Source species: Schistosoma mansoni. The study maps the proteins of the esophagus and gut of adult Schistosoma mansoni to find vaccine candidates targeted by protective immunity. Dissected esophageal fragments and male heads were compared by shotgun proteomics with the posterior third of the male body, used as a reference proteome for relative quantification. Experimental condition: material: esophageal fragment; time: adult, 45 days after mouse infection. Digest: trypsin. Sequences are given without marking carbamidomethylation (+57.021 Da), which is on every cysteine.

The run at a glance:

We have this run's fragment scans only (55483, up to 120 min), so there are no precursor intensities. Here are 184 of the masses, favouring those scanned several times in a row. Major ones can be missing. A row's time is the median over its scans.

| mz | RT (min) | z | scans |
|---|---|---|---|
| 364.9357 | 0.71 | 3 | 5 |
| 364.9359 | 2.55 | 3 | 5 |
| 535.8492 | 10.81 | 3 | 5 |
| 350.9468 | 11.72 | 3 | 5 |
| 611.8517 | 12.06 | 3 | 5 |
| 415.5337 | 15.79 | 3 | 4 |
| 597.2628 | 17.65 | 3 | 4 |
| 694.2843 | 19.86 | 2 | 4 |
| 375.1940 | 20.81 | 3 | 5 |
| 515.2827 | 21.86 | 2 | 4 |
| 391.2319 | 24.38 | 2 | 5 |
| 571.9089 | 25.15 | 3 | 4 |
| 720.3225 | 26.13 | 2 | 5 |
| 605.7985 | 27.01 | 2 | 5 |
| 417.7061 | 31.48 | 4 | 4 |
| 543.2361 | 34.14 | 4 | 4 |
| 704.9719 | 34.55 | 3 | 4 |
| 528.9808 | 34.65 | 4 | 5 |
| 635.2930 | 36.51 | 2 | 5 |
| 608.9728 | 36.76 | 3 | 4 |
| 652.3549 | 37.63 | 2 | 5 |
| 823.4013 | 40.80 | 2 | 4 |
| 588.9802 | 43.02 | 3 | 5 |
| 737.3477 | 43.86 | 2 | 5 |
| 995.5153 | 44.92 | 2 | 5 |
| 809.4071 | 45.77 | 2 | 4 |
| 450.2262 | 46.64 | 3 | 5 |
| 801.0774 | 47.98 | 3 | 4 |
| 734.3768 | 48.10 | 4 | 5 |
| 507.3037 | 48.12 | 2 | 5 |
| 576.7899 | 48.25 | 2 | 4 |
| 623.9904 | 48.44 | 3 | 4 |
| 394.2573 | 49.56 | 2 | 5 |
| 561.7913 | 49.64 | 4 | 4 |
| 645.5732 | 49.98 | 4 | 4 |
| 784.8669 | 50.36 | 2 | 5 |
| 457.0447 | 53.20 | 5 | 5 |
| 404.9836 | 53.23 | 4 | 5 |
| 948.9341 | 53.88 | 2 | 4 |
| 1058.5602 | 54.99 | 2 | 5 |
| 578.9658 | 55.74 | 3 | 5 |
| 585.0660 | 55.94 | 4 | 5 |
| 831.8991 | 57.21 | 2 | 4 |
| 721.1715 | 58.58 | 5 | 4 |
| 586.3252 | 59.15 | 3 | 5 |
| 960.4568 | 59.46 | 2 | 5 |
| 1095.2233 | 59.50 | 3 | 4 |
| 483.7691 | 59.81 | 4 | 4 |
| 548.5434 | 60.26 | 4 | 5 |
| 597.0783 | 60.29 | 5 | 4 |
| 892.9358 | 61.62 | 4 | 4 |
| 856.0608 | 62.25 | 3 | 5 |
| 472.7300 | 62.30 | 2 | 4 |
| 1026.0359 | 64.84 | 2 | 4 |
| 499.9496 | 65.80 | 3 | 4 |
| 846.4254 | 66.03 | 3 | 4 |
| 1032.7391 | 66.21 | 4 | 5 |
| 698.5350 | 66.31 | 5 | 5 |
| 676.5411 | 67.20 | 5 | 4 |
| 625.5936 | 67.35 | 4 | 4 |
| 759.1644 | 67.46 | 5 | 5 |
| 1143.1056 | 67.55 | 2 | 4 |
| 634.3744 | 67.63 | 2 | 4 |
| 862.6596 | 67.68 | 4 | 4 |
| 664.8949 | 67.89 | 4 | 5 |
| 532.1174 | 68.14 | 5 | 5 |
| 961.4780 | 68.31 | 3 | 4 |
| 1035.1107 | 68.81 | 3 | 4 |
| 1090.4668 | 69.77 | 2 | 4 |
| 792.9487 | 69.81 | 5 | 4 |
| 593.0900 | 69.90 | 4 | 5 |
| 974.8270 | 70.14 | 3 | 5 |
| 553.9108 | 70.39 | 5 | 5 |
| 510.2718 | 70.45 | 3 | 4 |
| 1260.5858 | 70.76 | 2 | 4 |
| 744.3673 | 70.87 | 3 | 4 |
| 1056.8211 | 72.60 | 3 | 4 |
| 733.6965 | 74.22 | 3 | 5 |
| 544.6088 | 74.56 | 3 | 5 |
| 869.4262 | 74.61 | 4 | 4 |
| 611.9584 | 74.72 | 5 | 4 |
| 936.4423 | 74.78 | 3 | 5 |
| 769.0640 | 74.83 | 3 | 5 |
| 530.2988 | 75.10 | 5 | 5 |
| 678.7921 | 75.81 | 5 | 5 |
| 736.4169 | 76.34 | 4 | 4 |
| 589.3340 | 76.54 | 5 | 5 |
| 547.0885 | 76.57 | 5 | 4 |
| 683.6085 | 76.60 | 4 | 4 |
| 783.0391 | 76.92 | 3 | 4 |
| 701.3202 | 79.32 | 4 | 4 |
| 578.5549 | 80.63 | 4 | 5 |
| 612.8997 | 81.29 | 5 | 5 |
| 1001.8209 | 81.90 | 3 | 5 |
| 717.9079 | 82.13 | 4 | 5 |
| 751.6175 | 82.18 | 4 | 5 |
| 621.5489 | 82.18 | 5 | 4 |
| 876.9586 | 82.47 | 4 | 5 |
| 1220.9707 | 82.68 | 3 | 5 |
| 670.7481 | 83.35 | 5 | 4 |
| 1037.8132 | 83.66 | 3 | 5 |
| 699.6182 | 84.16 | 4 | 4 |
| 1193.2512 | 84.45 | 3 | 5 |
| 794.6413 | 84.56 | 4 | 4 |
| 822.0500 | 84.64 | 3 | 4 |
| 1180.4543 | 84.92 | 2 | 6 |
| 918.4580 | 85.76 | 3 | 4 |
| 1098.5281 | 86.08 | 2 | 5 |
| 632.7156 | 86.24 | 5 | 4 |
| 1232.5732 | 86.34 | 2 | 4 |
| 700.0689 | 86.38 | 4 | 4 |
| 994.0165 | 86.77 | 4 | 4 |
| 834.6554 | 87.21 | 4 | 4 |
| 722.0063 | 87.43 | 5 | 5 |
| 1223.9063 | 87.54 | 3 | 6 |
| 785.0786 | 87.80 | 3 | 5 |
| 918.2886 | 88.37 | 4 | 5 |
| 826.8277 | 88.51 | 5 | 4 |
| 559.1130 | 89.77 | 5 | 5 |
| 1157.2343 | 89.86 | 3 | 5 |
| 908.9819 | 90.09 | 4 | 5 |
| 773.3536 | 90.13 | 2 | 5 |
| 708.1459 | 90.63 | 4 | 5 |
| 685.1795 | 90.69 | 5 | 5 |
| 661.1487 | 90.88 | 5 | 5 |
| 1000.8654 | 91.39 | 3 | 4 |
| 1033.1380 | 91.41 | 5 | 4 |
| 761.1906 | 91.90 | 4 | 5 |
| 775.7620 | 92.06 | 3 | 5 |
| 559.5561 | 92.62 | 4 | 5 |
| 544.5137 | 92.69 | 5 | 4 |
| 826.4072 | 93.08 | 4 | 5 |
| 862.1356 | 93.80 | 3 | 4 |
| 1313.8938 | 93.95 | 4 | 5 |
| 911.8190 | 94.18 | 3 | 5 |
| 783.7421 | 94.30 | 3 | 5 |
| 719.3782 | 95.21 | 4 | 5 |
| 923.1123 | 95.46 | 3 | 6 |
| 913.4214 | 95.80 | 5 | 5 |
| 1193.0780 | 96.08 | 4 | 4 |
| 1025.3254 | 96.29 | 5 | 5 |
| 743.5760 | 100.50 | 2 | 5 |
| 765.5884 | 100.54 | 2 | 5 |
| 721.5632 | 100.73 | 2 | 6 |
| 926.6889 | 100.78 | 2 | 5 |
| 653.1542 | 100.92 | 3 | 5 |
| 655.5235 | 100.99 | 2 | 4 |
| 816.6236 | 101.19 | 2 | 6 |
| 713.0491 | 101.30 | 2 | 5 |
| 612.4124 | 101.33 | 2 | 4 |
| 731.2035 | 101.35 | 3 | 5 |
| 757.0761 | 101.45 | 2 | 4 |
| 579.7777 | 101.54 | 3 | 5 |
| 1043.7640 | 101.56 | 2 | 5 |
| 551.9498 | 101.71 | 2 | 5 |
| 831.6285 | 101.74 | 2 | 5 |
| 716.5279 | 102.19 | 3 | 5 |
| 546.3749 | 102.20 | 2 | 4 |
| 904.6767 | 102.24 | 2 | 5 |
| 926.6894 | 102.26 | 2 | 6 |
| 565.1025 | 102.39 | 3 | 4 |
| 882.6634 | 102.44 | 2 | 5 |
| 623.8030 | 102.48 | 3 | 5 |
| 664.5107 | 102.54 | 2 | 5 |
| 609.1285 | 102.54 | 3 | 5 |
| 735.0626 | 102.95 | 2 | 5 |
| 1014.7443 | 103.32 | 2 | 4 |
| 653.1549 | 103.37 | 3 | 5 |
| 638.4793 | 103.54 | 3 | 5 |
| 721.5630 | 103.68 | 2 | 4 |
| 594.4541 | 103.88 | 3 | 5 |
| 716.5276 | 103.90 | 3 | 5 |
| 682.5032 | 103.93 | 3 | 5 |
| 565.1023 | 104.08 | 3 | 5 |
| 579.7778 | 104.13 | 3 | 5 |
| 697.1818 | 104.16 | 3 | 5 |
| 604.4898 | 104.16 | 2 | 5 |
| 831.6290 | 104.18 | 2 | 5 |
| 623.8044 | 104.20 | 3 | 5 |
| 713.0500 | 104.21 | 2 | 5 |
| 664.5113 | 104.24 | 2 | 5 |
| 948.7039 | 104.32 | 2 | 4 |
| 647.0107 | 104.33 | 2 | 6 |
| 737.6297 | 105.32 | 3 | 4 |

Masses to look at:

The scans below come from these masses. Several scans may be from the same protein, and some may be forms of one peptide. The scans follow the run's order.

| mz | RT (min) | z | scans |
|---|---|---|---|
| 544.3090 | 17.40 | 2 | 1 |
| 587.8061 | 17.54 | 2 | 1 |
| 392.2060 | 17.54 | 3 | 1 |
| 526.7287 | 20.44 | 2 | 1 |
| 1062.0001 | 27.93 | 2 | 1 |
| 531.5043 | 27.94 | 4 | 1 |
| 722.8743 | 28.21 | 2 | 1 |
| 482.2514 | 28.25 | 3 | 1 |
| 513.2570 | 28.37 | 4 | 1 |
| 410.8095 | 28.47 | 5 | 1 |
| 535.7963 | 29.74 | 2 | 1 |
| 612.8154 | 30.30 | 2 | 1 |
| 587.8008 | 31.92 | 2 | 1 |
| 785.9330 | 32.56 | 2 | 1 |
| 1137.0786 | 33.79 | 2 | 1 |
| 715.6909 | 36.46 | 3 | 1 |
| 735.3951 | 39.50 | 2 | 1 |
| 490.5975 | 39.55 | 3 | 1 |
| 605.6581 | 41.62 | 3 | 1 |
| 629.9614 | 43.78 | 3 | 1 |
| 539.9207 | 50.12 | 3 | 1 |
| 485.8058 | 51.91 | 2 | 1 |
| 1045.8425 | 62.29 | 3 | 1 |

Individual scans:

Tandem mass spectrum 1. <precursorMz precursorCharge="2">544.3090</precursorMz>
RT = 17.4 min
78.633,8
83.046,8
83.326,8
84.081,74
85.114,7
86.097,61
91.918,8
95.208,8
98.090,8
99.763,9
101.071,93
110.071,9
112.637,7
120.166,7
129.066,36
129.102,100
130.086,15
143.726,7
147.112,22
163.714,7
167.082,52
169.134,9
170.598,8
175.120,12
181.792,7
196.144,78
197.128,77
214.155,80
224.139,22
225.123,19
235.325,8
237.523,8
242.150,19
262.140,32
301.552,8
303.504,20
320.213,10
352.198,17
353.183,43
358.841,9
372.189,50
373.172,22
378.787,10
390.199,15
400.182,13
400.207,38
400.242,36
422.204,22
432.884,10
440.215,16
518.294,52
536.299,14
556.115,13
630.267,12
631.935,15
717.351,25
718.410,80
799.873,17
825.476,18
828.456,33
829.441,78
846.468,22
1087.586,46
Proposed peptide: QIQSLKQDK
Conf.: 99%
From: Paramyosin (A0A3Q0KFC9)
Peak labels: 129.102 -> y1-H2O+; 101.071 -> a1+; 214.155 -> a2+; 718.410 -> y6+; 829.441 -> y7-NH3+; 84.081 -> imm K-NH3; 86.097 -> imm L/I; 518.294 -> y4+; 372.189 -> y3-H2O+; 353.183 -> b3-NH3+; 828.456 -> y7-H2O+; 262.140 -> y2+; 846.468 -> y7+; 224.139 -> b2-H2O+; 373.172 -> y3-NH3+; 147.112 -> y1+; 242.150 -> b2+; 225.123 -> b2-NH3+; 352.198 -> b3-H2O+; 440.215 -> b4-NH3+; 390.199 -> y3+; 130.086 -> y1-NH3+

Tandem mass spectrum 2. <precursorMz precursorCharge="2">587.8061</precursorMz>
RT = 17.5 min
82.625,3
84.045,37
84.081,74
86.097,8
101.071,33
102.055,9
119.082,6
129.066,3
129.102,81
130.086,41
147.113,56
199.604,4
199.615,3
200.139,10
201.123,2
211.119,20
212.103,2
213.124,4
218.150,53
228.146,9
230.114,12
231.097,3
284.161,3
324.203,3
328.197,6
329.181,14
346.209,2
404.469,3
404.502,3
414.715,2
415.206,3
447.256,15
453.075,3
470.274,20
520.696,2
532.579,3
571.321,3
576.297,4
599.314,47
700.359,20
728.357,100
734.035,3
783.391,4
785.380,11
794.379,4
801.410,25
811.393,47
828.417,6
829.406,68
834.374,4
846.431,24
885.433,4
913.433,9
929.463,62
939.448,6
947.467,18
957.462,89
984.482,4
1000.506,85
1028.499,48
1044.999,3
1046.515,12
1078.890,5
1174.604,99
Proposed peptide: ARLEEETQAK
Conf.: 99%
From: Paramyosin (A0A3Q0KFC9)
Peak labels: 728.357 -> b6+; 1174.604 -> parent+; 957.462 -> b8+; 1000.506 -> a9+; 129.102 -> y1-H2O+; 84.081 -> imm K-NH3; 829.406 -> b7+; 929.463 -> y8-H2O+; 147.113 -> y1+; 218.150 -> y2+; 1028.499 -> b9+; 811.393 -> b7-H2O+; 599.314 -> b5+; 130.086 -> y1-NH3+; 84.045 -> imm E-H2O; 101.071 -> imm Q; 801.410 -> a7+; 211.119 -> b2-NH3+; 700.359 -> a6+; 470.274 -> b4+; 947.467 -> y8+; 447.256 -> y4+; 329.181 -> y3-NH3+; 230.114 -> internal TQ; 200.139 -> y2-H2O+; 228.146 -> b2+; 102.055 -> imm E; 86.097 -> imm L/I; 939.448 -> b8-H2O+; 328.197 -> y3-H2O+; 576.297 -> y5+; 324.203 -> b3-NH3+; 571.321 -> a5+; 231.097 -> internal ET; 415.206 -> b7++; 346.209 -> y3+; 201.123 -> y2-NH3+; 212.103 -> internal TQ-H2O

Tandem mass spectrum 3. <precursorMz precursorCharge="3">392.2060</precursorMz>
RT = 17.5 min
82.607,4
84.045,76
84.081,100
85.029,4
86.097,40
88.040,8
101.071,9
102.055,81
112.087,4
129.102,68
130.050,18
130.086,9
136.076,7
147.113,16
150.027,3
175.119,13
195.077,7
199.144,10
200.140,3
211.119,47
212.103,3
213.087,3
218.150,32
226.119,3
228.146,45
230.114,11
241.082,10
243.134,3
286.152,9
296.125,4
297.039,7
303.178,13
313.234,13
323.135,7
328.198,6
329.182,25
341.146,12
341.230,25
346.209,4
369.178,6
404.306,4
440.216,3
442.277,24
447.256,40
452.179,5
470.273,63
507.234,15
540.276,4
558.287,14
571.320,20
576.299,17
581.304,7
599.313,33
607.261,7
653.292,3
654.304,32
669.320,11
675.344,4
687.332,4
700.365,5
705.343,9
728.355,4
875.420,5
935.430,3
The same neutral mass as scan 2, in a different charge state and at about the same time. Recurring here: scan 2's b4+, b5+, b6+, y1+, y2+, y3+, y4+ and y5+.
Proposed peptide: ARLEEETQAK
Conf.: 99%
From: Paramyosin (A0A3Q0KFC9)
Peak labels: 84.081 -> imm K-NH3; 102.055 -> imm E; 84.045 -> imm E-H2O; 129.102 -> y1-H2O+; 470.273 -> b4+; 211.119 -> b2-NH3+; 228.146 -> b2+; 86.097 -> imm L/I; 447.256 -> y4+; 599.313 -> b5+; 218.150 -> y2+; 341.230 -> b3+; 329.182 -> y3-NH3+; 442.277 -> a4+; 571.320 -> a5+; 576.299 -> y5+; 147.113 -> y1+; 558.287 -> y5-H2O+; 313.234 -> a3+; 230.114 -> internal TQ; 705.343 -> y6+; 130.086 -> y1-NH3+; 101.071 -> imm Q; 581.304 -> b5-H2O+; 328.198 -> y3-H2O+; 700.365 -> a6+; 112.087 -> imm R-NH3; 687.332 -> y6-H2O+; 346.209 -> y3+; 728.355 -> b6+; 243.134 -> internal LE; 212.103 -> internal TQ-H2O; 200.140 -> y2-H2O+

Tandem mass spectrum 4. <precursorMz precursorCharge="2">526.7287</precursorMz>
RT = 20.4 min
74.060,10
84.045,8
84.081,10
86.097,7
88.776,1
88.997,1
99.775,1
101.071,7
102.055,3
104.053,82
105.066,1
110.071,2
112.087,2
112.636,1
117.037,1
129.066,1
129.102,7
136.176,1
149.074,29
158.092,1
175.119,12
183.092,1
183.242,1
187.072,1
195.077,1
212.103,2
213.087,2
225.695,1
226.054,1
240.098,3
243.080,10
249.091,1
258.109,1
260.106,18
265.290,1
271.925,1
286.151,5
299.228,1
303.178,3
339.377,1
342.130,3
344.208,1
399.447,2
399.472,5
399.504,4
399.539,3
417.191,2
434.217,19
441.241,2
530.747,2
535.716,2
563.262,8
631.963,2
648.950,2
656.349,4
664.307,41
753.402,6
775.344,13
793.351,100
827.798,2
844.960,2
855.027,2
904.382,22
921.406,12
Proposed peptide: MQETEMQR
Conf.: 99%
From: Paramyosin (A0A3Q0KFC9)
Peak labels: 793.351 -> y6+; 104.053 -> imm M; 664.307 -> y5+; 904.382 -> y7-NH3+; 434.217 -> y3+; 260.106 -> b2+; 775.344 -> y6-H2O+; 175.119 -> y1+; 921.406 -> y7+; 74.060 -> imm T; 243.080 -> b2-NH3+; 563.262 -> y4+; 84.045 -> imm E-H2O; 101.071 -> imm Q; 286.151 -> y2-NH3+; 303.178 -> y2+; 240.098 -> internal QE-H2O; 102.055 -> imm E; 417.191 -> y3-NH3+; 112.087 -> imm R-NH3; 258.109 -> internal QE; 158.092 -> y1-NH3+

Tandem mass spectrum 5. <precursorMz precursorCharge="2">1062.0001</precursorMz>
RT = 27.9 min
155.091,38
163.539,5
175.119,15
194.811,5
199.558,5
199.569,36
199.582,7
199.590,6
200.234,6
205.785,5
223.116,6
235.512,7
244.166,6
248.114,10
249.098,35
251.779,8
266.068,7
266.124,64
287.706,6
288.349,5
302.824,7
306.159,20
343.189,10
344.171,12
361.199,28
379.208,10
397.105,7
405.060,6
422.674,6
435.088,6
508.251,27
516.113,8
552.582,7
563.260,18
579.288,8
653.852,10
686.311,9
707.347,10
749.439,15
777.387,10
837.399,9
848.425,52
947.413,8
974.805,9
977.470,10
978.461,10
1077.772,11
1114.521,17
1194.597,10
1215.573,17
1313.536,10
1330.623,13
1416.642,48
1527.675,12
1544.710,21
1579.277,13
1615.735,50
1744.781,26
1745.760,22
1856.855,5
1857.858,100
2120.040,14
Proposed peptide: HQLEAQSNTHEATIQEMR
Conf.: 99%
From: Paramyosin (A0A3Q0KFC9)
Peak labels: 1857.858 -> y16+; 266.124 -> b2+; 848.425 -> y7+; 1615.735 -> y14+; 1416.642 -> y12+; 249.098 -> b2-NH3+; 361.199 -> b3-H2O+; 508.251 -> b4+; 1744.781 -> y15+; 1544.710 -> y13+; 306.159 -> y2+; 563.260 -> y4+; 1215.573 -> y10+; 1114.521 -> y9+; 175.119 -> y1+; 1527.675 -> y13-NH3+; 707.347 -> b6+; 777.387 -> y6+; 977.470 -> y8+; 248.114 -> b2-H2O+; 379.208 -> b3+; 579.288 -> b5+

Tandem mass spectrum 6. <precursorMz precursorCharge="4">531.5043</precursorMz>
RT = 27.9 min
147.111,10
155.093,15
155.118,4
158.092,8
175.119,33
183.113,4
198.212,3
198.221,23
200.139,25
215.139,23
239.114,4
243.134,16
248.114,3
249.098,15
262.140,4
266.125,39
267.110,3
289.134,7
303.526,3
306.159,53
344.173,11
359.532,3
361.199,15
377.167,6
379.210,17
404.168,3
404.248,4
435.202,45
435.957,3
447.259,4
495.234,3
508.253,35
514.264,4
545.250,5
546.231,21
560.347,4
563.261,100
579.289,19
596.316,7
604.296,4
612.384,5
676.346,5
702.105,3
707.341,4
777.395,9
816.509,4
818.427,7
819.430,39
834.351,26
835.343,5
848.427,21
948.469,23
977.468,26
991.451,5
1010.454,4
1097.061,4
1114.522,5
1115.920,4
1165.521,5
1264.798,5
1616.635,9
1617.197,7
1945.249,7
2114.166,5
Same neutral mass as scan 5, in a different charge state and at about the same time. Recurring here: that scan's b6+, y1+, y2+, y4+, y6+, y7+, y8+ and y9+.
Proposed peptide: HQLEAQSNTHEATIQEMR
Conf.: 99%
From: Paramyosin (A0A3Q0KFC9)
Peak labels: 563.261 -> y4+; 306.159 -> y2+; 435.202 -> y3+; 266.125 -> b2+; 508.253 -> b4+; 175.119 -> y1+; 977.468 -> y8+; 215.139 -> internal TI; 546.231 -> y4-NH3+; 848.427 -> y7+; 579.289 -> b5+; 379.210 -> b3+; 243.134 -> internal LE; 361.199 -> b3-H2O+; 249.098 -> b2-NH3+; 777.395 -> y6+; 158.092 -> y1-NH3+; 289.134 -> y2-NH3+; 545.250 -> y4-H2O+; 1114.522 -> y9+; 991.451 -> b9-H2O+; 676.346 -> y5+; 239.114 -> internal TH; 707.341 -> b6+; 267.110 -> internal HE; 248.114 -> b2-H2O+

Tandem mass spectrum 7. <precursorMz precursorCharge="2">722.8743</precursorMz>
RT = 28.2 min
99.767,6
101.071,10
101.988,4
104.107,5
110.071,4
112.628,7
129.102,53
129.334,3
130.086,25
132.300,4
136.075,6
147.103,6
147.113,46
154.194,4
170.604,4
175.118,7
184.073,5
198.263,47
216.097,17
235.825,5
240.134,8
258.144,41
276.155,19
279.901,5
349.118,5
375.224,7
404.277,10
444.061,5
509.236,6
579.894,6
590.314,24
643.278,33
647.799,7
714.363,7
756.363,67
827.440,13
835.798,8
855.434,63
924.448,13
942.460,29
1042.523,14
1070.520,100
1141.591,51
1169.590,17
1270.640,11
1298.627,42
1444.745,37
Proposed peptide: NRNEELVSQVEK
Conf.: 99%
From: Paramyosin (A0A3Q0KFC9)
Peak labels: 1070.520 -> b9+; 756.363 -> b6+; 855.434 -> b7+; 129.102 -> y1-H2O+; 1141.591 -> a10+; 147.113 -> y1+; 1298.627 -> b11+; 258.144 -> y2-H2O+; 1444.745 -> parent+; 643.278 -> b5+; 942.460 -> b8+; 130.086 -> y1-NH3+; 590.314 -> y5+; 276.155 -> y2+; 216.097 -> internal SQ; 1169.590 -> b10+; 1042.523 -> a9+; 827.440 -> a7+; 924.448 -> b8-H2O+; 1270.640 -> a11+; 101.071 -> imm Q; 714.363 -> parent-NH3++; 375.224 -> y3+

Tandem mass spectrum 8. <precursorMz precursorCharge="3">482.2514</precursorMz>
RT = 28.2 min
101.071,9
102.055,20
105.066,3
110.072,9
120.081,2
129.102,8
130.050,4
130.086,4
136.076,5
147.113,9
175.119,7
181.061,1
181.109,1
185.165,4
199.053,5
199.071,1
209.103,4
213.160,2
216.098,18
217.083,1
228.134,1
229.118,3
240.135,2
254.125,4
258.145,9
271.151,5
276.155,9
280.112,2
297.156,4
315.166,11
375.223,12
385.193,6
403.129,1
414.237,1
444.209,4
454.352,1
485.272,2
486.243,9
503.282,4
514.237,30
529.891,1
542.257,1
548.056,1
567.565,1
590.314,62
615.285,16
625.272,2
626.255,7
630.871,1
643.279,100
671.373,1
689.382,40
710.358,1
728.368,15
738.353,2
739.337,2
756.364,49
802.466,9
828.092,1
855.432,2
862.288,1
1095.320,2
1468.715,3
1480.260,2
Same neutral mass as scan 7, in a different charge state and at about the same time. Recurring here: that scan's b5+, b6+, b7+, y1+, y2+, y3+ and y5+.
Proposed peptide: NRNEELVSQVEK
Conf.: 99%
From: Paramyosin (A0A3Q0KFC9)
Peak labels: 643.279 -> b5+; 590.314 -> y5+; 756.364 -> b6+; 689.382 -> y6+; 514.237 -> b4+; 102.055 -> imm E; 216.098 -> internal SQ; 615.285 -> a5+; 728.368 -> a6+; 375.223 -> y3+; 315.166 -> internal VSQ; 802.466 -> y7+; 486.243 -> a4+; 101.071 -> imm Q; 276.155 -> y2+; 147.113 -> y1+; 258.145 -> y2-H2O+; 129.102 -> y1-H2O+; 626.255 -> b5-NH3+; 385.193 -> b3+; 271.151 -> b2+; 444.209 -> internal SQVE; 297.156 -> internal VSQ-H2O; 185.165 -> internal LV-CO; 503.282 -> y4+; 254.125 -> b2-NH3+; 130.086 -> y1-NH3+; 229.118 -> internal VE; 485.272 -> y4-H2O+; 625.272 -> b5-H2O+; 739.337 -> b6-NH3+; 213.160 -> internal LV; 738.353 -> b6-H2O+; 855.432 -> b7+; 414.237 -> internal VSQV; 671.373 -> y6-H2O+; 228.134 -> internal QV

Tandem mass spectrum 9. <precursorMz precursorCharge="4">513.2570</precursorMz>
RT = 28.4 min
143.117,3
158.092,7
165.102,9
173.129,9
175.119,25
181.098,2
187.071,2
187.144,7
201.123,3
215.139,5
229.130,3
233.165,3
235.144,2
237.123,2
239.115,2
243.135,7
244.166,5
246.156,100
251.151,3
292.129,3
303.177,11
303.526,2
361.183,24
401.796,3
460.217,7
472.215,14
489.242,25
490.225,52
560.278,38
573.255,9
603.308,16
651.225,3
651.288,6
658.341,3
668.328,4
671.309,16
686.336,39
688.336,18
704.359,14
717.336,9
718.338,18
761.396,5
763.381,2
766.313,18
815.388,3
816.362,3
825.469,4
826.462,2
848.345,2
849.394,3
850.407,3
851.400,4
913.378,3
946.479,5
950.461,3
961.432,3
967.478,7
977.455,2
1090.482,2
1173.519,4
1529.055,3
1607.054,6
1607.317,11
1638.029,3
Proposed peptide: KKVEEDTHHLETLEDAR
Conf.: 90%
From: Paramyosin (A0A3Q0KFC9)
Peak labels: 246.156 -> y2+; 490.225 -> y4+; 686.336 -> y6-H2O+; 175.119 -> y1+; 361.183 -> y3+; 603.308 -> y5+; 472.215 -> y4-H2O+; 704.359 -> y6+; 967.478 -> b8+; 243.135 -> internal LE; 187.144 -> internal TL-CO; 158.092 -> y1-NH3+; 946.479 -> y8+; 215.139 -> internal TL; 950.461 -> b8-NH3+; 251.151 -> internal HL; 815.388 -> y7-H2O+; 816.362 -> y7-NH3+; 229.130 -> y2-NH3+; 181.098 -> y3++; 239.115 -> internal TH; 187.071 -> internal DA
Likely also present: KDAEELYQAGEQR (3+), giving 303.177 -> y2+; 489.242 -> y4+; 560.278 -> y5+; 573.255 -> b5+; 688.336 -> y6+; 849.394 -> b7+; 851.400 -> y7+; 977.455 -> b8+

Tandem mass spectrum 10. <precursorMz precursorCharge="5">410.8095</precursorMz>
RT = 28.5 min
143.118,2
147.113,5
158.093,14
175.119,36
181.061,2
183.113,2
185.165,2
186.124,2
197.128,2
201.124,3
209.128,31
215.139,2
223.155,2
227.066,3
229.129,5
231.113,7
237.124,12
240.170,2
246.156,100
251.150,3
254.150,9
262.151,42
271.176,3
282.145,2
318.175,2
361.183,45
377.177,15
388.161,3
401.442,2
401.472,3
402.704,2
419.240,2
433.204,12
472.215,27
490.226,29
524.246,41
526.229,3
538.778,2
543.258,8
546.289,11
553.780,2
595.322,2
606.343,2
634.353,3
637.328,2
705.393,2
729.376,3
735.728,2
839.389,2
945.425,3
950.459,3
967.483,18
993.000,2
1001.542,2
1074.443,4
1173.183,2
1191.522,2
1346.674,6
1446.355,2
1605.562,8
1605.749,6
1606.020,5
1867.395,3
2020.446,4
The same neutral mass as scan 9, at another charge and at about the same time. Recurring here: scan 9's b8+, y1+, y2+, y3+ and y4+.
Proposed peptide: KKVEEDTHHLETLEDAR
Conf.: 90%
From: Paramyosin (A0A3Q0KFC9)
Peak labels: 246.156 -> y2+; 361.183 -> y3+; 175.119 -> y1+; 490.226 -> y4+; 472.215 -> y4-H2O+; 967.483 -> b8+; 158.093 -> y1-NH3+; 1346.674 -> b11+; 229.129 -> y2-NH3+; 729.376 -> b6+; 251.150 -> internal HL; 950.459 -> b8-NH3+; 240.170 -> b2-NH3+; 197.128 -> internal TL-H2O; 223.155 -> internal HL-CO; 215.139 -> internal TL

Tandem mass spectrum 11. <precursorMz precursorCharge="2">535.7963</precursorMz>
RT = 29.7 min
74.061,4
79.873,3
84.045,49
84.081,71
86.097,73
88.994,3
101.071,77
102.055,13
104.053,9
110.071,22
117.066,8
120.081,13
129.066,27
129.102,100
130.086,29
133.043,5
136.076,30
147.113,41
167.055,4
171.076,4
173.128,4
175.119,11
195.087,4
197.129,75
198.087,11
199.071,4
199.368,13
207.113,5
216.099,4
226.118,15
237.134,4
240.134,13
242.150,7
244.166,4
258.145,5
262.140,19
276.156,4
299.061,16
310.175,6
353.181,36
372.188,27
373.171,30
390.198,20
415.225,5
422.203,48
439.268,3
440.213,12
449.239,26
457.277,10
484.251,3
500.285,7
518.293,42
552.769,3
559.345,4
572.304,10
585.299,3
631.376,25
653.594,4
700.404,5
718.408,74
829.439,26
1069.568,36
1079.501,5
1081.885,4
Compared with scan 1, this peptide measures about 17.03 Da lighter. The peaks in common include that scan's y1+, y2+, y3+, y4+ and y6+.
Proposed peptide: [Gln->pyro-Glu]-QIQSLKQDK
Conf.: 99%
From: Paramyosin (A0A3Q0KFC9)
Peak labels: 129.102 -> y1-H2O+; 101.071 -> imm Q; 197.129 -> a2+; 718.408 -> y6+; 86.097 -> imm L/I; 84.081 -> imm K-NH3; 84.045 -> a1+; 422.203 -> b4-H2O+; 518.293 -> y4+; 147.113 -> y1+; 353.181 -> b3+; 373.171 -> y3-NH3+; 130.086 -> y1-NH3+; 372.188 -> y3-H2O+; 829.439 -> y7-NH3+; 631.376 -> y5+; 390.198 -> y3+; 262.140 -> y2+; 440.213 -> b4+; 198.087 -> internal QS-H2O; 457.277 -> internal QSLK; 242.150 -> internal IQ; 500.285 -> y4-H2O+; 700.404 -> y6-H2O+; 415.225 -> y7-NH3++; 207.113 -> b2-H2O+; 216.099 -> internal QS

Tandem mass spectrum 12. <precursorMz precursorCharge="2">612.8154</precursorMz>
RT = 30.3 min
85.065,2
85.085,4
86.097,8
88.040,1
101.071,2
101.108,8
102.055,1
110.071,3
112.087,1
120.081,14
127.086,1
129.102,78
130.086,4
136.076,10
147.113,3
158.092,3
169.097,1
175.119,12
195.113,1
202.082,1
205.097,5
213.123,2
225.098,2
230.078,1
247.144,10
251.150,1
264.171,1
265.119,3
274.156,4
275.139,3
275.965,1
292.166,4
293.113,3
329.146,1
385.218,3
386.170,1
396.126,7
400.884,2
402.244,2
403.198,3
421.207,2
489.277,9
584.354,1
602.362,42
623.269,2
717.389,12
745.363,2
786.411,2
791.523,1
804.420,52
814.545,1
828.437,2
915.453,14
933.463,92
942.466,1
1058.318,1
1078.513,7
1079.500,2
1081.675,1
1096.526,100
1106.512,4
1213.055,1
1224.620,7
Proposed peptide: KYESDLSNLR
Conf.: 99%
From: Paramyosin (A0A3Q0KFC9)
Peak labels: 1096.526 -> y9+; 933.463 -> y8+; 804.420 -> y7+; 602.362 -> y5+; 915.453 -> y8-H2O+; 717.389 -> y6+; 175.119 -> y1+; 136.076 -> imm Y; 489.277 -> y4+; 86.097 -> imm L/I; 101.108 -> a1+; 1078.513 -> y9-H2O+; 1224.620 -> parent+; 292.166 -> b2+; 274.156 -> b2-H2O+; 275.139 -> b2-NH3+; 293.113 -> internal YE; 265.119 -> internal YE-CO; 385.218 -> y3-NH3+; 158.092 -> y1-NH3+; 403.198 -> b3-H2O+; 623.269 -> b5+; 421.207 -> b3+; 1079.500 -> y9-NH3+; 786.411 -> y7-H2O+; 402.244 -> y3+; 88.040 -> imm D; 584.354 -> y5-H2O+; 202.082 -> internal SN; 102.055 -> imm E; 112.087 -> imm R-NH3; 264.171 -> a2+

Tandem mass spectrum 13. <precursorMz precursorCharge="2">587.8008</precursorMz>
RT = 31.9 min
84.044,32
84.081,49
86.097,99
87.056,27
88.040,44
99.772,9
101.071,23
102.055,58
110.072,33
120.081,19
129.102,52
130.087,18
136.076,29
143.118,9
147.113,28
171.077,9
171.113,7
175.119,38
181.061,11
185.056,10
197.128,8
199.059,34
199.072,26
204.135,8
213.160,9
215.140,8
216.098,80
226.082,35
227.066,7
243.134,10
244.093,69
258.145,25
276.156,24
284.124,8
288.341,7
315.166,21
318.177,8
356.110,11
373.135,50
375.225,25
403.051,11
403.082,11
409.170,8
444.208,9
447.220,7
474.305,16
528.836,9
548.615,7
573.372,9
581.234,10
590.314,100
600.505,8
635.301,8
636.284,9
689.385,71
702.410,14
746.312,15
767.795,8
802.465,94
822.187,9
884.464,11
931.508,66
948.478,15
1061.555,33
Compared with scan 8, this peptide measures about 270.15 Da lighter. Shared peaks include that scan's y1+, y2+, y3+, y5+, y6+ and y7+. Shifted by that mass: that scan's b4+ to 244.093 (b2+ here), b5+ to 373.135 (b3+ here).
Proposed peptide: NEELVSQVEK
Conf.: 99%
From: Paramyosin (A0A3Q0KFC9)
Peak labels: 590.314 -> y5+; 86.097 -> imm L/I; 802.465 -> y7+; 216.098 -> a2+; 689.385 -> y6+; 244.093 -> b2+; 931.508 -> y8+; 102.055 -> imm E; 129.102 -> y1-H2O+; 373.135 -> b3+; 84.081 -> imm K-NH3; 226.082 -> b2-H2O+; 84.044 -> imm E-H2O; 147.113 -> y1+; 87.056 -> a1+; 375.225 -> y3+; 258.145 -> y2-H2O+; 276.156 -> y2+; 101.071 -> imm Q; 315.166 -> internal VSQ; 130.087 -> y1-NH3+; 356.110 -> b3-NH3+; 243.134 -> internal EL; 444.208 -> internal SQVE; 213.160 -> internal LV; 215.140 -> internal EL-CO; 227.066 -> b2-NH3+
Likely also present: IGSNTEVTVVR (2+), giving 171.113 -> b2+; 175.119 -> y1+; 474.305 -> y4+; 573.372 -> y5+; 702.410 -> y6+; 1061.555 -> y10+

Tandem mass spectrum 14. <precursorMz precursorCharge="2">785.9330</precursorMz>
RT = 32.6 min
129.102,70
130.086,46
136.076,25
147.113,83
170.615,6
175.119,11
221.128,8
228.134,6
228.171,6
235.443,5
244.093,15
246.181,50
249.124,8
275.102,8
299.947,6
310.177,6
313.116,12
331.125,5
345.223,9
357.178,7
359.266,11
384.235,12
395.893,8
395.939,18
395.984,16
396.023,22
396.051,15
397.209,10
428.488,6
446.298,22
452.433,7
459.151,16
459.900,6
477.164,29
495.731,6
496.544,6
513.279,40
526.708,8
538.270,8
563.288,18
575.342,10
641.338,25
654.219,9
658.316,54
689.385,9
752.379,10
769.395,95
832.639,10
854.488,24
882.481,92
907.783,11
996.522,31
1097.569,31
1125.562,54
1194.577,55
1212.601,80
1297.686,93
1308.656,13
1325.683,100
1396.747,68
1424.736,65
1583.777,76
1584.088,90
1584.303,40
Proposed peptide: RQVEQQLNESLVK
Conf.: 99%
From: Paramyosin (A0A3Q0KFC9)
Peak labels: 1325.683 -> b11+; 769.395 -> b6+; 1297.686 -> a11+; 882.481 -> b7+; 147.113 -> y1+; 1212.601 -> b10+; 129.102 -> y1-H2O+; 1396.747 -> y12-H2O+; 1424.736 -> b12+; 1194.577 -> b10-H2O+; 1125.562 -> b9+; 246.181 -> y2+; 130.086 -> y1-NH3+; 513.279 -> b4+; 996.522 -> b8+; 1097.569 -> a9+; 641.338 -> b5+; 854.488 -> a7+; 446.298 -> y4+; 563.288 -> b9++; 244.093 -> internal NE; 1308.656 -> b11-NH3+; 384.235 -> b3+; 313.116 -> internal NES-H2O; 359.266 -> y3+; 575.342 -> y5+; 689.385 -> y6+; 357.178 -> internal QVE; 228.134 -> internal QV; 228.171 -> y2-H2O+; 331.125 -> internal NES

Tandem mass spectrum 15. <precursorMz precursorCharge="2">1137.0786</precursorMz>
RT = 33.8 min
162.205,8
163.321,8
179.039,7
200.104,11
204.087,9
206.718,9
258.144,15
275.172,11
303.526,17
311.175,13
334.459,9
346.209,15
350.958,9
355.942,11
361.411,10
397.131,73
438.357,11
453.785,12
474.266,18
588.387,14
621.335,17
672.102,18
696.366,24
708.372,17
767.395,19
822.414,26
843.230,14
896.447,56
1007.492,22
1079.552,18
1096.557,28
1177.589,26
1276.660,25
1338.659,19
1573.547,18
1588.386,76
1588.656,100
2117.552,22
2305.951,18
Proposed peptide: KLESTHAETVNQLNSFQAQK
Conf.: 99%
From: Paramyosin (A0A3Q0KFC9)
Peak labels: 896.447 -> b8+; 1096.557 -> b10+; 1177.589 -> y10+; 822.414 -> y7+; 1276.660 -> y11+; 696.366 -> b6+; 1007.492 -> y18-H2O++; 767.395 -> b7+; 1338.659 -> b12+; 1079.552 -> b10-NH3+; 474.266 -> y4+; 621.335 -> y5+; 708.372 -> y6+; 346.209 -> y3+; 258.144 -> y2-NH3+; 200.104 -> internal QA; 275.172 -> y2+

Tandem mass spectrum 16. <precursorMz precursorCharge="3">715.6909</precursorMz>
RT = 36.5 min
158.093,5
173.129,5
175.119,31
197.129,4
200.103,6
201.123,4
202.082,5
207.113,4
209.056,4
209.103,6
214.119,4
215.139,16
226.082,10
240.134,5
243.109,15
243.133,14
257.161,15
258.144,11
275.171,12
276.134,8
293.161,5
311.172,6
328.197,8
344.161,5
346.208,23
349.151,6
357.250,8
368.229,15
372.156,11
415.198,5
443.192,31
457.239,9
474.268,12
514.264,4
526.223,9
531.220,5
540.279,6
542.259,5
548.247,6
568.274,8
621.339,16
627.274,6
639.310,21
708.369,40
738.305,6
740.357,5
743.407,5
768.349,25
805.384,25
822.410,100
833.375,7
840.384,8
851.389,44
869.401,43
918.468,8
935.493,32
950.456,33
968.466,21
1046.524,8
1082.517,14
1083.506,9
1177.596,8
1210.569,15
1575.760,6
Against scan 15, this peptide measures about 128.09 Da lighter. The peaks in common include that scan's y2+, y3+, y4+, y5+, y6+, y7+ and y10+. Shifted by that mass: scan 15's b6+ to 568.274 (b5+ here), b7+ to 639.310 (b6+ here), b8+ to 768.349 (b7+ here), b10+ to 968.466 (b9+ here), b12+ to 1210.569 (b11+ here).
Proposed peptide: LESTHAETVNQLNSFQAQK
Conf.: 99%
From: Paramyosin (A0A3Q0KFC9)
Peak labels: 822.410 -> y7+; 851.389 -> b8-H2O+; 869.401 -> b8+; 708.369 -> y6+; 950.456 -> b9-H2O+; 935.493 -> y8+; 768.349 -> b7+; 805.384 -> y7-NH3+; 346.208 -> y3+; 968.466 -> b9+; 639.310 -> b6+; 621.339 -> y5+; 215.139 -> a2+; 257.161 -> y2-H2O+; 243.109 -> internal NQ; 1210.569 -> b11+; 243.133 -> b2+; 1082.517 -> b10+; 474.268 -> y4+; 275.171 -> y2+; 258.144 -> y2-NH3+; 457.239 -> y4-NH3+; 568.274 -> b5+; 1046.524 -> y9-NH3+; 918.468 -> y8-NH3+; 1177.596 -> y10+; 276.134 -> internal FQ; 328.197 -> y3-H2O+; 540.279 -> a5+; 200.103 -> internal QA; 349.151 -> internal NSF; 311.172 -> y5++; 209.103 -> internal HA; 173.129 -> internal TV-CO; 740.357 -> a7+; 202.082 -> internal NS; 214.119 -> internal VN; 201.123 -> internal TV

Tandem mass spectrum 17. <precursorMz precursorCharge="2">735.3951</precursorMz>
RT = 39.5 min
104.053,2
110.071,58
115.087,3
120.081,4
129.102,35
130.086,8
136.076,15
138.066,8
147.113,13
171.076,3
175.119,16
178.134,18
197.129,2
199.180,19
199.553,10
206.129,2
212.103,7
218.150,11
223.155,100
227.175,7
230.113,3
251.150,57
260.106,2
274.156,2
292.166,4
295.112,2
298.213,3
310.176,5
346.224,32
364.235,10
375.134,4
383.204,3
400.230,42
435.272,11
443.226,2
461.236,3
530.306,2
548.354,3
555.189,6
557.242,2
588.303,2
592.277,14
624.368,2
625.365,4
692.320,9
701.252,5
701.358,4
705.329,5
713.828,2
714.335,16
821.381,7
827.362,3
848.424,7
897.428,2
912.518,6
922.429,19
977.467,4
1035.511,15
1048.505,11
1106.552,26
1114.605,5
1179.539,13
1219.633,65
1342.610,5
Proposed peptide: HIIALTTQMQDAK
Conf.: 99%
From: Paramyosin (A0A3Q0KFC9)
Peak labels: 223.155 -> a2+; 1219.633 -> y11+; 110.071 -> imm H; 251.150 -> b2+; 129.102 -> y1-H2O+; 346.224 -> b3-H2O+; 1106.552 -> y10+; 199.180 -> internal II-CO; 922.429 -> y8+; 1035.511 -> y9+; 592.277 -> y5+; 147.113 -> y1+; 218.150 -> y2+; 435.272 -> b4+; 364.235 -> b3+; 130.086 -> y1-NH3+; 212.103 -> internal TQ-H2O; 227.175 -> internal II; 821.381 -> y7+; 375.134 -> internal MQD; 548.354 -> b5+; 461.236 -> y4+; 230.113 -> internal TQ; 298.213 -> internal IIA; 104.053 -> imm M; 443.226 -> y4-H2O+; 260.106 -> internal QM

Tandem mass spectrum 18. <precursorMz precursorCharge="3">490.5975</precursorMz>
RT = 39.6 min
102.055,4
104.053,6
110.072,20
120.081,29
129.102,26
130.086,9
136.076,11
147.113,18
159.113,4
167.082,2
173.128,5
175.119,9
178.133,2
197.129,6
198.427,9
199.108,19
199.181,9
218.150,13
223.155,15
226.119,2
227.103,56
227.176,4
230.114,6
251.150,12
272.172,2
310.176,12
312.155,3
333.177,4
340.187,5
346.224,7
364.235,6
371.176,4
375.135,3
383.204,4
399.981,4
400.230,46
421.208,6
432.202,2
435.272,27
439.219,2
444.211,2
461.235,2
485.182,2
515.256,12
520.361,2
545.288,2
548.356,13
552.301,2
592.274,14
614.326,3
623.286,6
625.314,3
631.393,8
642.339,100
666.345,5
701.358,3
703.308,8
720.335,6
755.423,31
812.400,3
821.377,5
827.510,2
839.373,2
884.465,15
The same neutral mass as scan 17, in a different charge state and at about the same time. Shared peaks include that scan's b3+, b4+, b5+, y1+, y2+, y4+, y5+ and y7+.
Proposed peptide: HIIALTTQMQDAK
Conf.: 99%
From: Paramyosin (A0A3Q0KFC9)
Peak labels: 435.272 -> b4+; 129.102 -> y1-H2O+; 110.072 -> imm H; 147.113 -> y1+; 223.155 -> a2+; 592.274 -> y5+; 218.150 -> y2+; 548.356 -> b5+; 251.150 -> b2+; 130.086 -> y1-NH3+; 703.308 -> y6-NH3+; 631.393 -> b6-H2O+; 346.224 -> b3-H2O+; 364.235 -> b3+; 720.335 -> y6+; 104.053 -> imm M; 821.377 -> y7+; 333.177 -> y3+; 375.135 -> internal MQD; 461.235 -> y4+; 520.361 -> a5+; 444.211 -> y4-NH3+

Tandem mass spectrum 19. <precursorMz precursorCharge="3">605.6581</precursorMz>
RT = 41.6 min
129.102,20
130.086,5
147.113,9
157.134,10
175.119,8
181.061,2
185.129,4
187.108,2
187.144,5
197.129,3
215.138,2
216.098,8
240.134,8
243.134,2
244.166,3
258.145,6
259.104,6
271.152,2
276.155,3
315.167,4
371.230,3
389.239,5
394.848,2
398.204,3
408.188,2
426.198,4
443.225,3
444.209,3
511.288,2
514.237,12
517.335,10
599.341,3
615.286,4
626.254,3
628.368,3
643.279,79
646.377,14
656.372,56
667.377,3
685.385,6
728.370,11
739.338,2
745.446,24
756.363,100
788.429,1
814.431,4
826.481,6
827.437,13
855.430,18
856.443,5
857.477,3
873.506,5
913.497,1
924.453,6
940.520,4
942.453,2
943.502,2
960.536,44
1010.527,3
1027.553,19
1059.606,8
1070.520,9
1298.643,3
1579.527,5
Against scan 7, this peptide measures about 370.22 Da heavier. Recurring here: that scan's b5+, b6+, b7+, b9+, b11+, y1+ and y2+. Moved by the same mass: that scan's y3+ to 745.446 (y6+ here), y5+ to 960.536 (y8+ here).
Proposed peptide: NRNEELVSQVEKLEK
Conf.: 99%
From: Paramyosin (A0A3Q0KFC9)
Peak labels: 756.363 -> b6+; 643.279 -> b5+; 960.536 -> y8+; 745.446 -> y6+; 129.102 -> y1-H2O+; 855.430 -> b7+; 646.377 -> y5+; 827.437 -> a7+; 514.237 -> b4+; 728.370 -> a6+; 517.335 -> y4+; 147.113 -> y1+; 1070.520 -> b9+; 1059.606 -> y9+; 216.098 -> internal SQ; 258.145 -> y2-H2O+; 924.453 -> b8-H2O+; 389.239 -> y3+; 130.086 -> y1-NH3+; 873.506 -> y7+; 315.167 -> internal VSQ; 615.286 -> a5+; 444.209 -> internal SQVE; 628.368 -> y5-H2O+; 371.230 -> y3-H2O+; 626.254 -> b5-NH3+; 276.155 -> y2+; 1298.643 -> b11+; 739.338 -> b6-NH3+; 943.502 -> y8-NH3+; 243.134 -> internal EL; 271.152 -> b2+; 187.108 -> internal VS; 215.138 -> internal EL-CO

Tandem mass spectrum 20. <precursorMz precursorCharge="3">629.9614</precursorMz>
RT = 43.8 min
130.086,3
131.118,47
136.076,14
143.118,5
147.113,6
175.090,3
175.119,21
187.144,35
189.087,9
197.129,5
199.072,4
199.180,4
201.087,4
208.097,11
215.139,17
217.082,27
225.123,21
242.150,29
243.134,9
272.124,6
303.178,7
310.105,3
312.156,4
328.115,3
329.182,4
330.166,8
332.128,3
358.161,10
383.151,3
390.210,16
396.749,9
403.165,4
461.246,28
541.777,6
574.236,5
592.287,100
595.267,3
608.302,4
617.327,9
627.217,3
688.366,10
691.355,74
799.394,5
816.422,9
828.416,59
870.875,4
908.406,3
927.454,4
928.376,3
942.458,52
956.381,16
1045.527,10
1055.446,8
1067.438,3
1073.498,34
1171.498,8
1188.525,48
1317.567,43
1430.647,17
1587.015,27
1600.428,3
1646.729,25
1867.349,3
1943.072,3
Proposed peptide: LQSELEDMNHVMASQR
Conf.: 99%
From: Paramyosin (A0A3Q0KFC9)
Peak labels: 592.287 -> y5+; 691.355 -> y6+; 828.416 -> y7+; 942.458 -> y8+; 1188.525 -> y10+; 1317.567 -> y11+; 1073.498 -> y9+; 242.150 -> b2+; 461.246 -> y4+; 217.082 -> internal SE; 1646.729 -> y14+; 225.123 -> b2-NH3+; 175.119 -> y1+; 1430.647 -> y12+; 390.210 -> y3+; 358.161 -> internal LED; 189.087 -> internal SE-CO; 243.134 -> internal EL; 330.166 -> internal SEL; 1171.498 -> y10-NH3+; 303.178 -> y2+; 312.156 -> b3-NH3+; 329.182 -> b3+; 199.072 -> internal SE-H2O; 383.151 -> internal MNH
Likely also present: TLMAEAVQTQQANENLK (3+), giving 147.113 -> y1+; 215.139 -> b2+; 617.327 -> y5+; 688.366 -> y6+; 816.422 -> y7+; 1045.527 -> y9+

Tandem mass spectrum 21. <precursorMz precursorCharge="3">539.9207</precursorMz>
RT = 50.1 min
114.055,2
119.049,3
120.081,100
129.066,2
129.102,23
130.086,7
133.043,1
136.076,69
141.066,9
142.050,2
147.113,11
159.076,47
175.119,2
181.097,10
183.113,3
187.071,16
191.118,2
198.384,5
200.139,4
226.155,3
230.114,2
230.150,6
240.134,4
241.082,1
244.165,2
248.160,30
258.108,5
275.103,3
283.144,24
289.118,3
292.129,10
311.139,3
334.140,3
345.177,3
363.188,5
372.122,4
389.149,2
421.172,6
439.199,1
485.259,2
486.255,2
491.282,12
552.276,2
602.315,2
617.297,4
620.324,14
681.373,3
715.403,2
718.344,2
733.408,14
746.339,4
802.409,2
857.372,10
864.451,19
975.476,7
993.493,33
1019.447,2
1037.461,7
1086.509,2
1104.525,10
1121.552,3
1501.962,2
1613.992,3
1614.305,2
Proposed peptide: DAFYQEMLEKDTK
Conf.: 99%
From: Paramyosin (A0A3Q0KFC9)
Peak labels: 120.081 -> imm F; 136.076 -> imm Y; 159.076 -> a2+; 993.493 -> y8+; 248.160 -> y2+; 283.144 -> internal FY-CO; 129.102 -> y1-H2O+; 864.451 -> y7+; 187.071 -> b2+; 733.408 -> y6+; 620.324 -> y5+; 491.282 -> y4+; 147.113 -> y1+; 1104.525 -> y9-NH3+; 292.129 -> internal YQ; 975.476 -> y8-H2O+; 130.086 -> y1-NH3+; 421.172 -> internal YQE; 230.150 -> y2-H2O+; 258.108 -> internal QE; 363.188 -> y3+; 1121.552 -> y9+; 311.139 -> internal FY; 334.140 -> b3+; 345.177 -> y3-H2O+; 715.403 -> y6-H2O+; 602.315 -> y5-H2O+; 486.255 -> internal LEKD; 552.276 -> y9-H2O++; 389.149 -> internal QEM; 230.114 -> internal QE-CO; 439.199 -> internal FYQ

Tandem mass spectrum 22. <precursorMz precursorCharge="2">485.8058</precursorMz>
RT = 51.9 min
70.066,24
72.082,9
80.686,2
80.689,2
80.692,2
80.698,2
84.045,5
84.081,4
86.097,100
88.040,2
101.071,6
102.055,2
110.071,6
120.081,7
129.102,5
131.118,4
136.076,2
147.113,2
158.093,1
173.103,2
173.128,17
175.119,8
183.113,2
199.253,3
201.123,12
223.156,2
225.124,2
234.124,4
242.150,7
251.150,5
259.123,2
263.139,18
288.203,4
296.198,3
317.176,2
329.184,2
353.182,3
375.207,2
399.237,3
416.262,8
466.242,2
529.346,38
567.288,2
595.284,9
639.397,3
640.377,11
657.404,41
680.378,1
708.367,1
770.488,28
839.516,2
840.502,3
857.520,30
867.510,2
Proposed peptide: LSLQLQLR
Conf.: 99%
From: Paramyosin (A0A3Q0KFC9)
Peak labels: 86.097 -> imm L/I; 657.404 -> y5+; 529.346 -> y4+; 857.520 -> y7+; 770.488 -> y6+; 173.128 -> a2+; 201.123 -> b2+; 640.377 -> y5-NH3+; 175.119 -> y1+; 416.262 -> y3+; 242.150 -> internal LQ; 101.071 -> imm Q; 84.045 -> imm Q-NH3; 288.203 -> y2+; 296.198 -> b3-H2O+; 399.237 -> y3-NH3+; 183.113 -> b2-H2O+; 329.184 -> internal SLQ; 839.516 -> y7-H2O+; 158.093 -> y1-NH3+

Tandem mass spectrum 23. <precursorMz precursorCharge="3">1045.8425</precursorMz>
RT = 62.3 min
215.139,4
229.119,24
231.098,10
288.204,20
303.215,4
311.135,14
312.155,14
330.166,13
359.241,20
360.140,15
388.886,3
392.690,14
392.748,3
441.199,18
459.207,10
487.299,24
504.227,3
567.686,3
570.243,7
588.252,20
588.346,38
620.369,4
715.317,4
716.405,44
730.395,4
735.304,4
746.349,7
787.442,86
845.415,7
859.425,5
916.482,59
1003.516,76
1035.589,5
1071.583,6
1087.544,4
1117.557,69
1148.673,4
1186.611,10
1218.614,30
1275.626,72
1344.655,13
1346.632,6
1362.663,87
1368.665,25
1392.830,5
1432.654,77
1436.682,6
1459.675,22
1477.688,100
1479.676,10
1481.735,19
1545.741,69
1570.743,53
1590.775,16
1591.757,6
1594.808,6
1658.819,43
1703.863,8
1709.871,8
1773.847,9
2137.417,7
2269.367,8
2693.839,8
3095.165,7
Proposed peptide: DLTEEVEAM[Oxidation]RLELIDSGTNSEAQTQALR
Conf.: 99%
From: Paramyosin (A0A3Q0KFC9)
Peak labels: 1477.688 -> y14+; 1362.663 -> y13+; 787.442 -> y7+; 1432.654 -> b12+; 1003.516 -> y9+; 1275.626 -> y12+; 1117.557 -> y10+; 1545.741 -> b13+; 916.482 -> y8+; 716.405 -> y6+; 1658.819 -> b14+; 588.346 -> y5+; 1218.614 -> y11+; 1368.665 -> b12-CH4SO+; 229.119 -> b2+; 487.299 -> y4+; 1459.675 -> y14-H2O+; 588.252 -> b5+; 359.241 -> y3+; 288.204 -> y2+; 441.199 -> b4-H2O+; 1590.775 -> y15+; 360.140 -> internal TEE; 312.155 -> b3-H2O+; 330.166 -> b3+; 1344.655 -> y13-H2O+; 459.207 -> b4+; 231.098 -> internal TE; 1773.847 -> b15+; 1703.863 -> y16+; 570.243 -> b5-H2O+; 215.139 -> internal LT; 504.227 -> internal EAM[Oxidation]R

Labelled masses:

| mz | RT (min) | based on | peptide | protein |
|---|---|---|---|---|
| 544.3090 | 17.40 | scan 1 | QIQSLKQDK | Paramyosin (A0A3Q0KFC9) |
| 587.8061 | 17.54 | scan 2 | ARLEEETQAK | Paramyosin (A0A3Q0KFC9) |
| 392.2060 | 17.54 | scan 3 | ARLEEETQAK | Paramyosin (A0A3Q0KFC9) |
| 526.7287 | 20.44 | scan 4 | MQETEMQR | Paramyosin (A0A3Q0KFC9) |
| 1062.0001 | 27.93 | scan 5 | HQLEAQSNTHEATIQEMR | Paramyosin (A0A3Q0KFC9) |
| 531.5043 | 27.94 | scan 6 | HQLEAQSNTHEATIQEMR | Paramyosin (A0A3Q0KFC9) |
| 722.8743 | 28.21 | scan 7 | NRNEELVSQVEK | Paramyosin (A0A3Q0KFC9) |
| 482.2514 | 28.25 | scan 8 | NRNEELVSQVEK | Paramyosin (A0A3Q0KFC9) |
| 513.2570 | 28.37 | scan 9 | KKVEEDTHHLETLEDAR | Paramyosin (A0A3Q0KFC9) |
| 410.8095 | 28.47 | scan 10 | KKVEEDTHHLETLEDAR | Paramyosin (A0A3Q0KFC9) |
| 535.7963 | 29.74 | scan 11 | [Gln->pyro-Glu]-QIQSLKQDK | Paramyosin (A0A3Q0KFC9) |
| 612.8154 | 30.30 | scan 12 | KYESDLSNLR | Paramyosin (A0A3Q0KFC9) |
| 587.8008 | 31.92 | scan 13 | NEELVSQVEK | Paramyosin (A0A3Q0KFC9) |
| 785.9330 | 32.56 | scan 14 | RQVEQQLNESLVK | Paramyosin (A0A3Q0KFC9) |
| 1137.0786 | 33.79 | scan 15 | KLESTHAETVNQLNSFQAQK | Paramyosin (A0A3Q0KFC9) |
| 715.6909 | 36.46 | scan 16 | LESTHAETVNQLNSFQAQK | Paramyosin (A0A3Q0KFC9) |
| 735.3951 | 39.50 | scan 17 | HIIALTTQMQDAK | Paramyosin (A0A3Q0KFC9) |
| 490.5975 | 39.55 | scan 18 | HIIALTTQMQDAK | Paramyosin (A0A3Q0KFC9) |
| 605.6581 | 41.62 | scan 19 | NRNEELVSQVEKLEK | Paramyosin (A0A3Q0KFC9) |
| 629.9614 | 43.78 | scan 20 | LQSELEDMNHVMASQR | Paramyosin (A0A3Q0KFC9) |
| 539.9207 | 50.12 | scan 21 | DAFYQEMLEKDTK | Paramyosin (A0A3Q0KFC9) |
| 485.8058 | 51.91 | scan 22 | LSLQLQLR | Paramyosin (A0A3Q0KFC9) |
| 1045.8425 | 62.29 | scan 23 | DLTEEVEAM[Oxidation]RLELIDSGTNSEAQTQALR | Paramyosin (A0A3Q0KFC9) |

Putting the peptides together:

- Scans 1, 2, 3, 4, 5, 6, 7, 8, 9, 10, 11, 12, 13, 14, 15, 16, 17, 18, 19, 20, 21, 22 and 23: 17 peptides of Paramyosin (A0A3Q0KFC9). These scans cover residues 1148-1203, 1244-1252, 1260-1280, 1327-1344, 1370-1399, 1411-1425, 1430-1445 and 1457-1489 of its 1994 residues.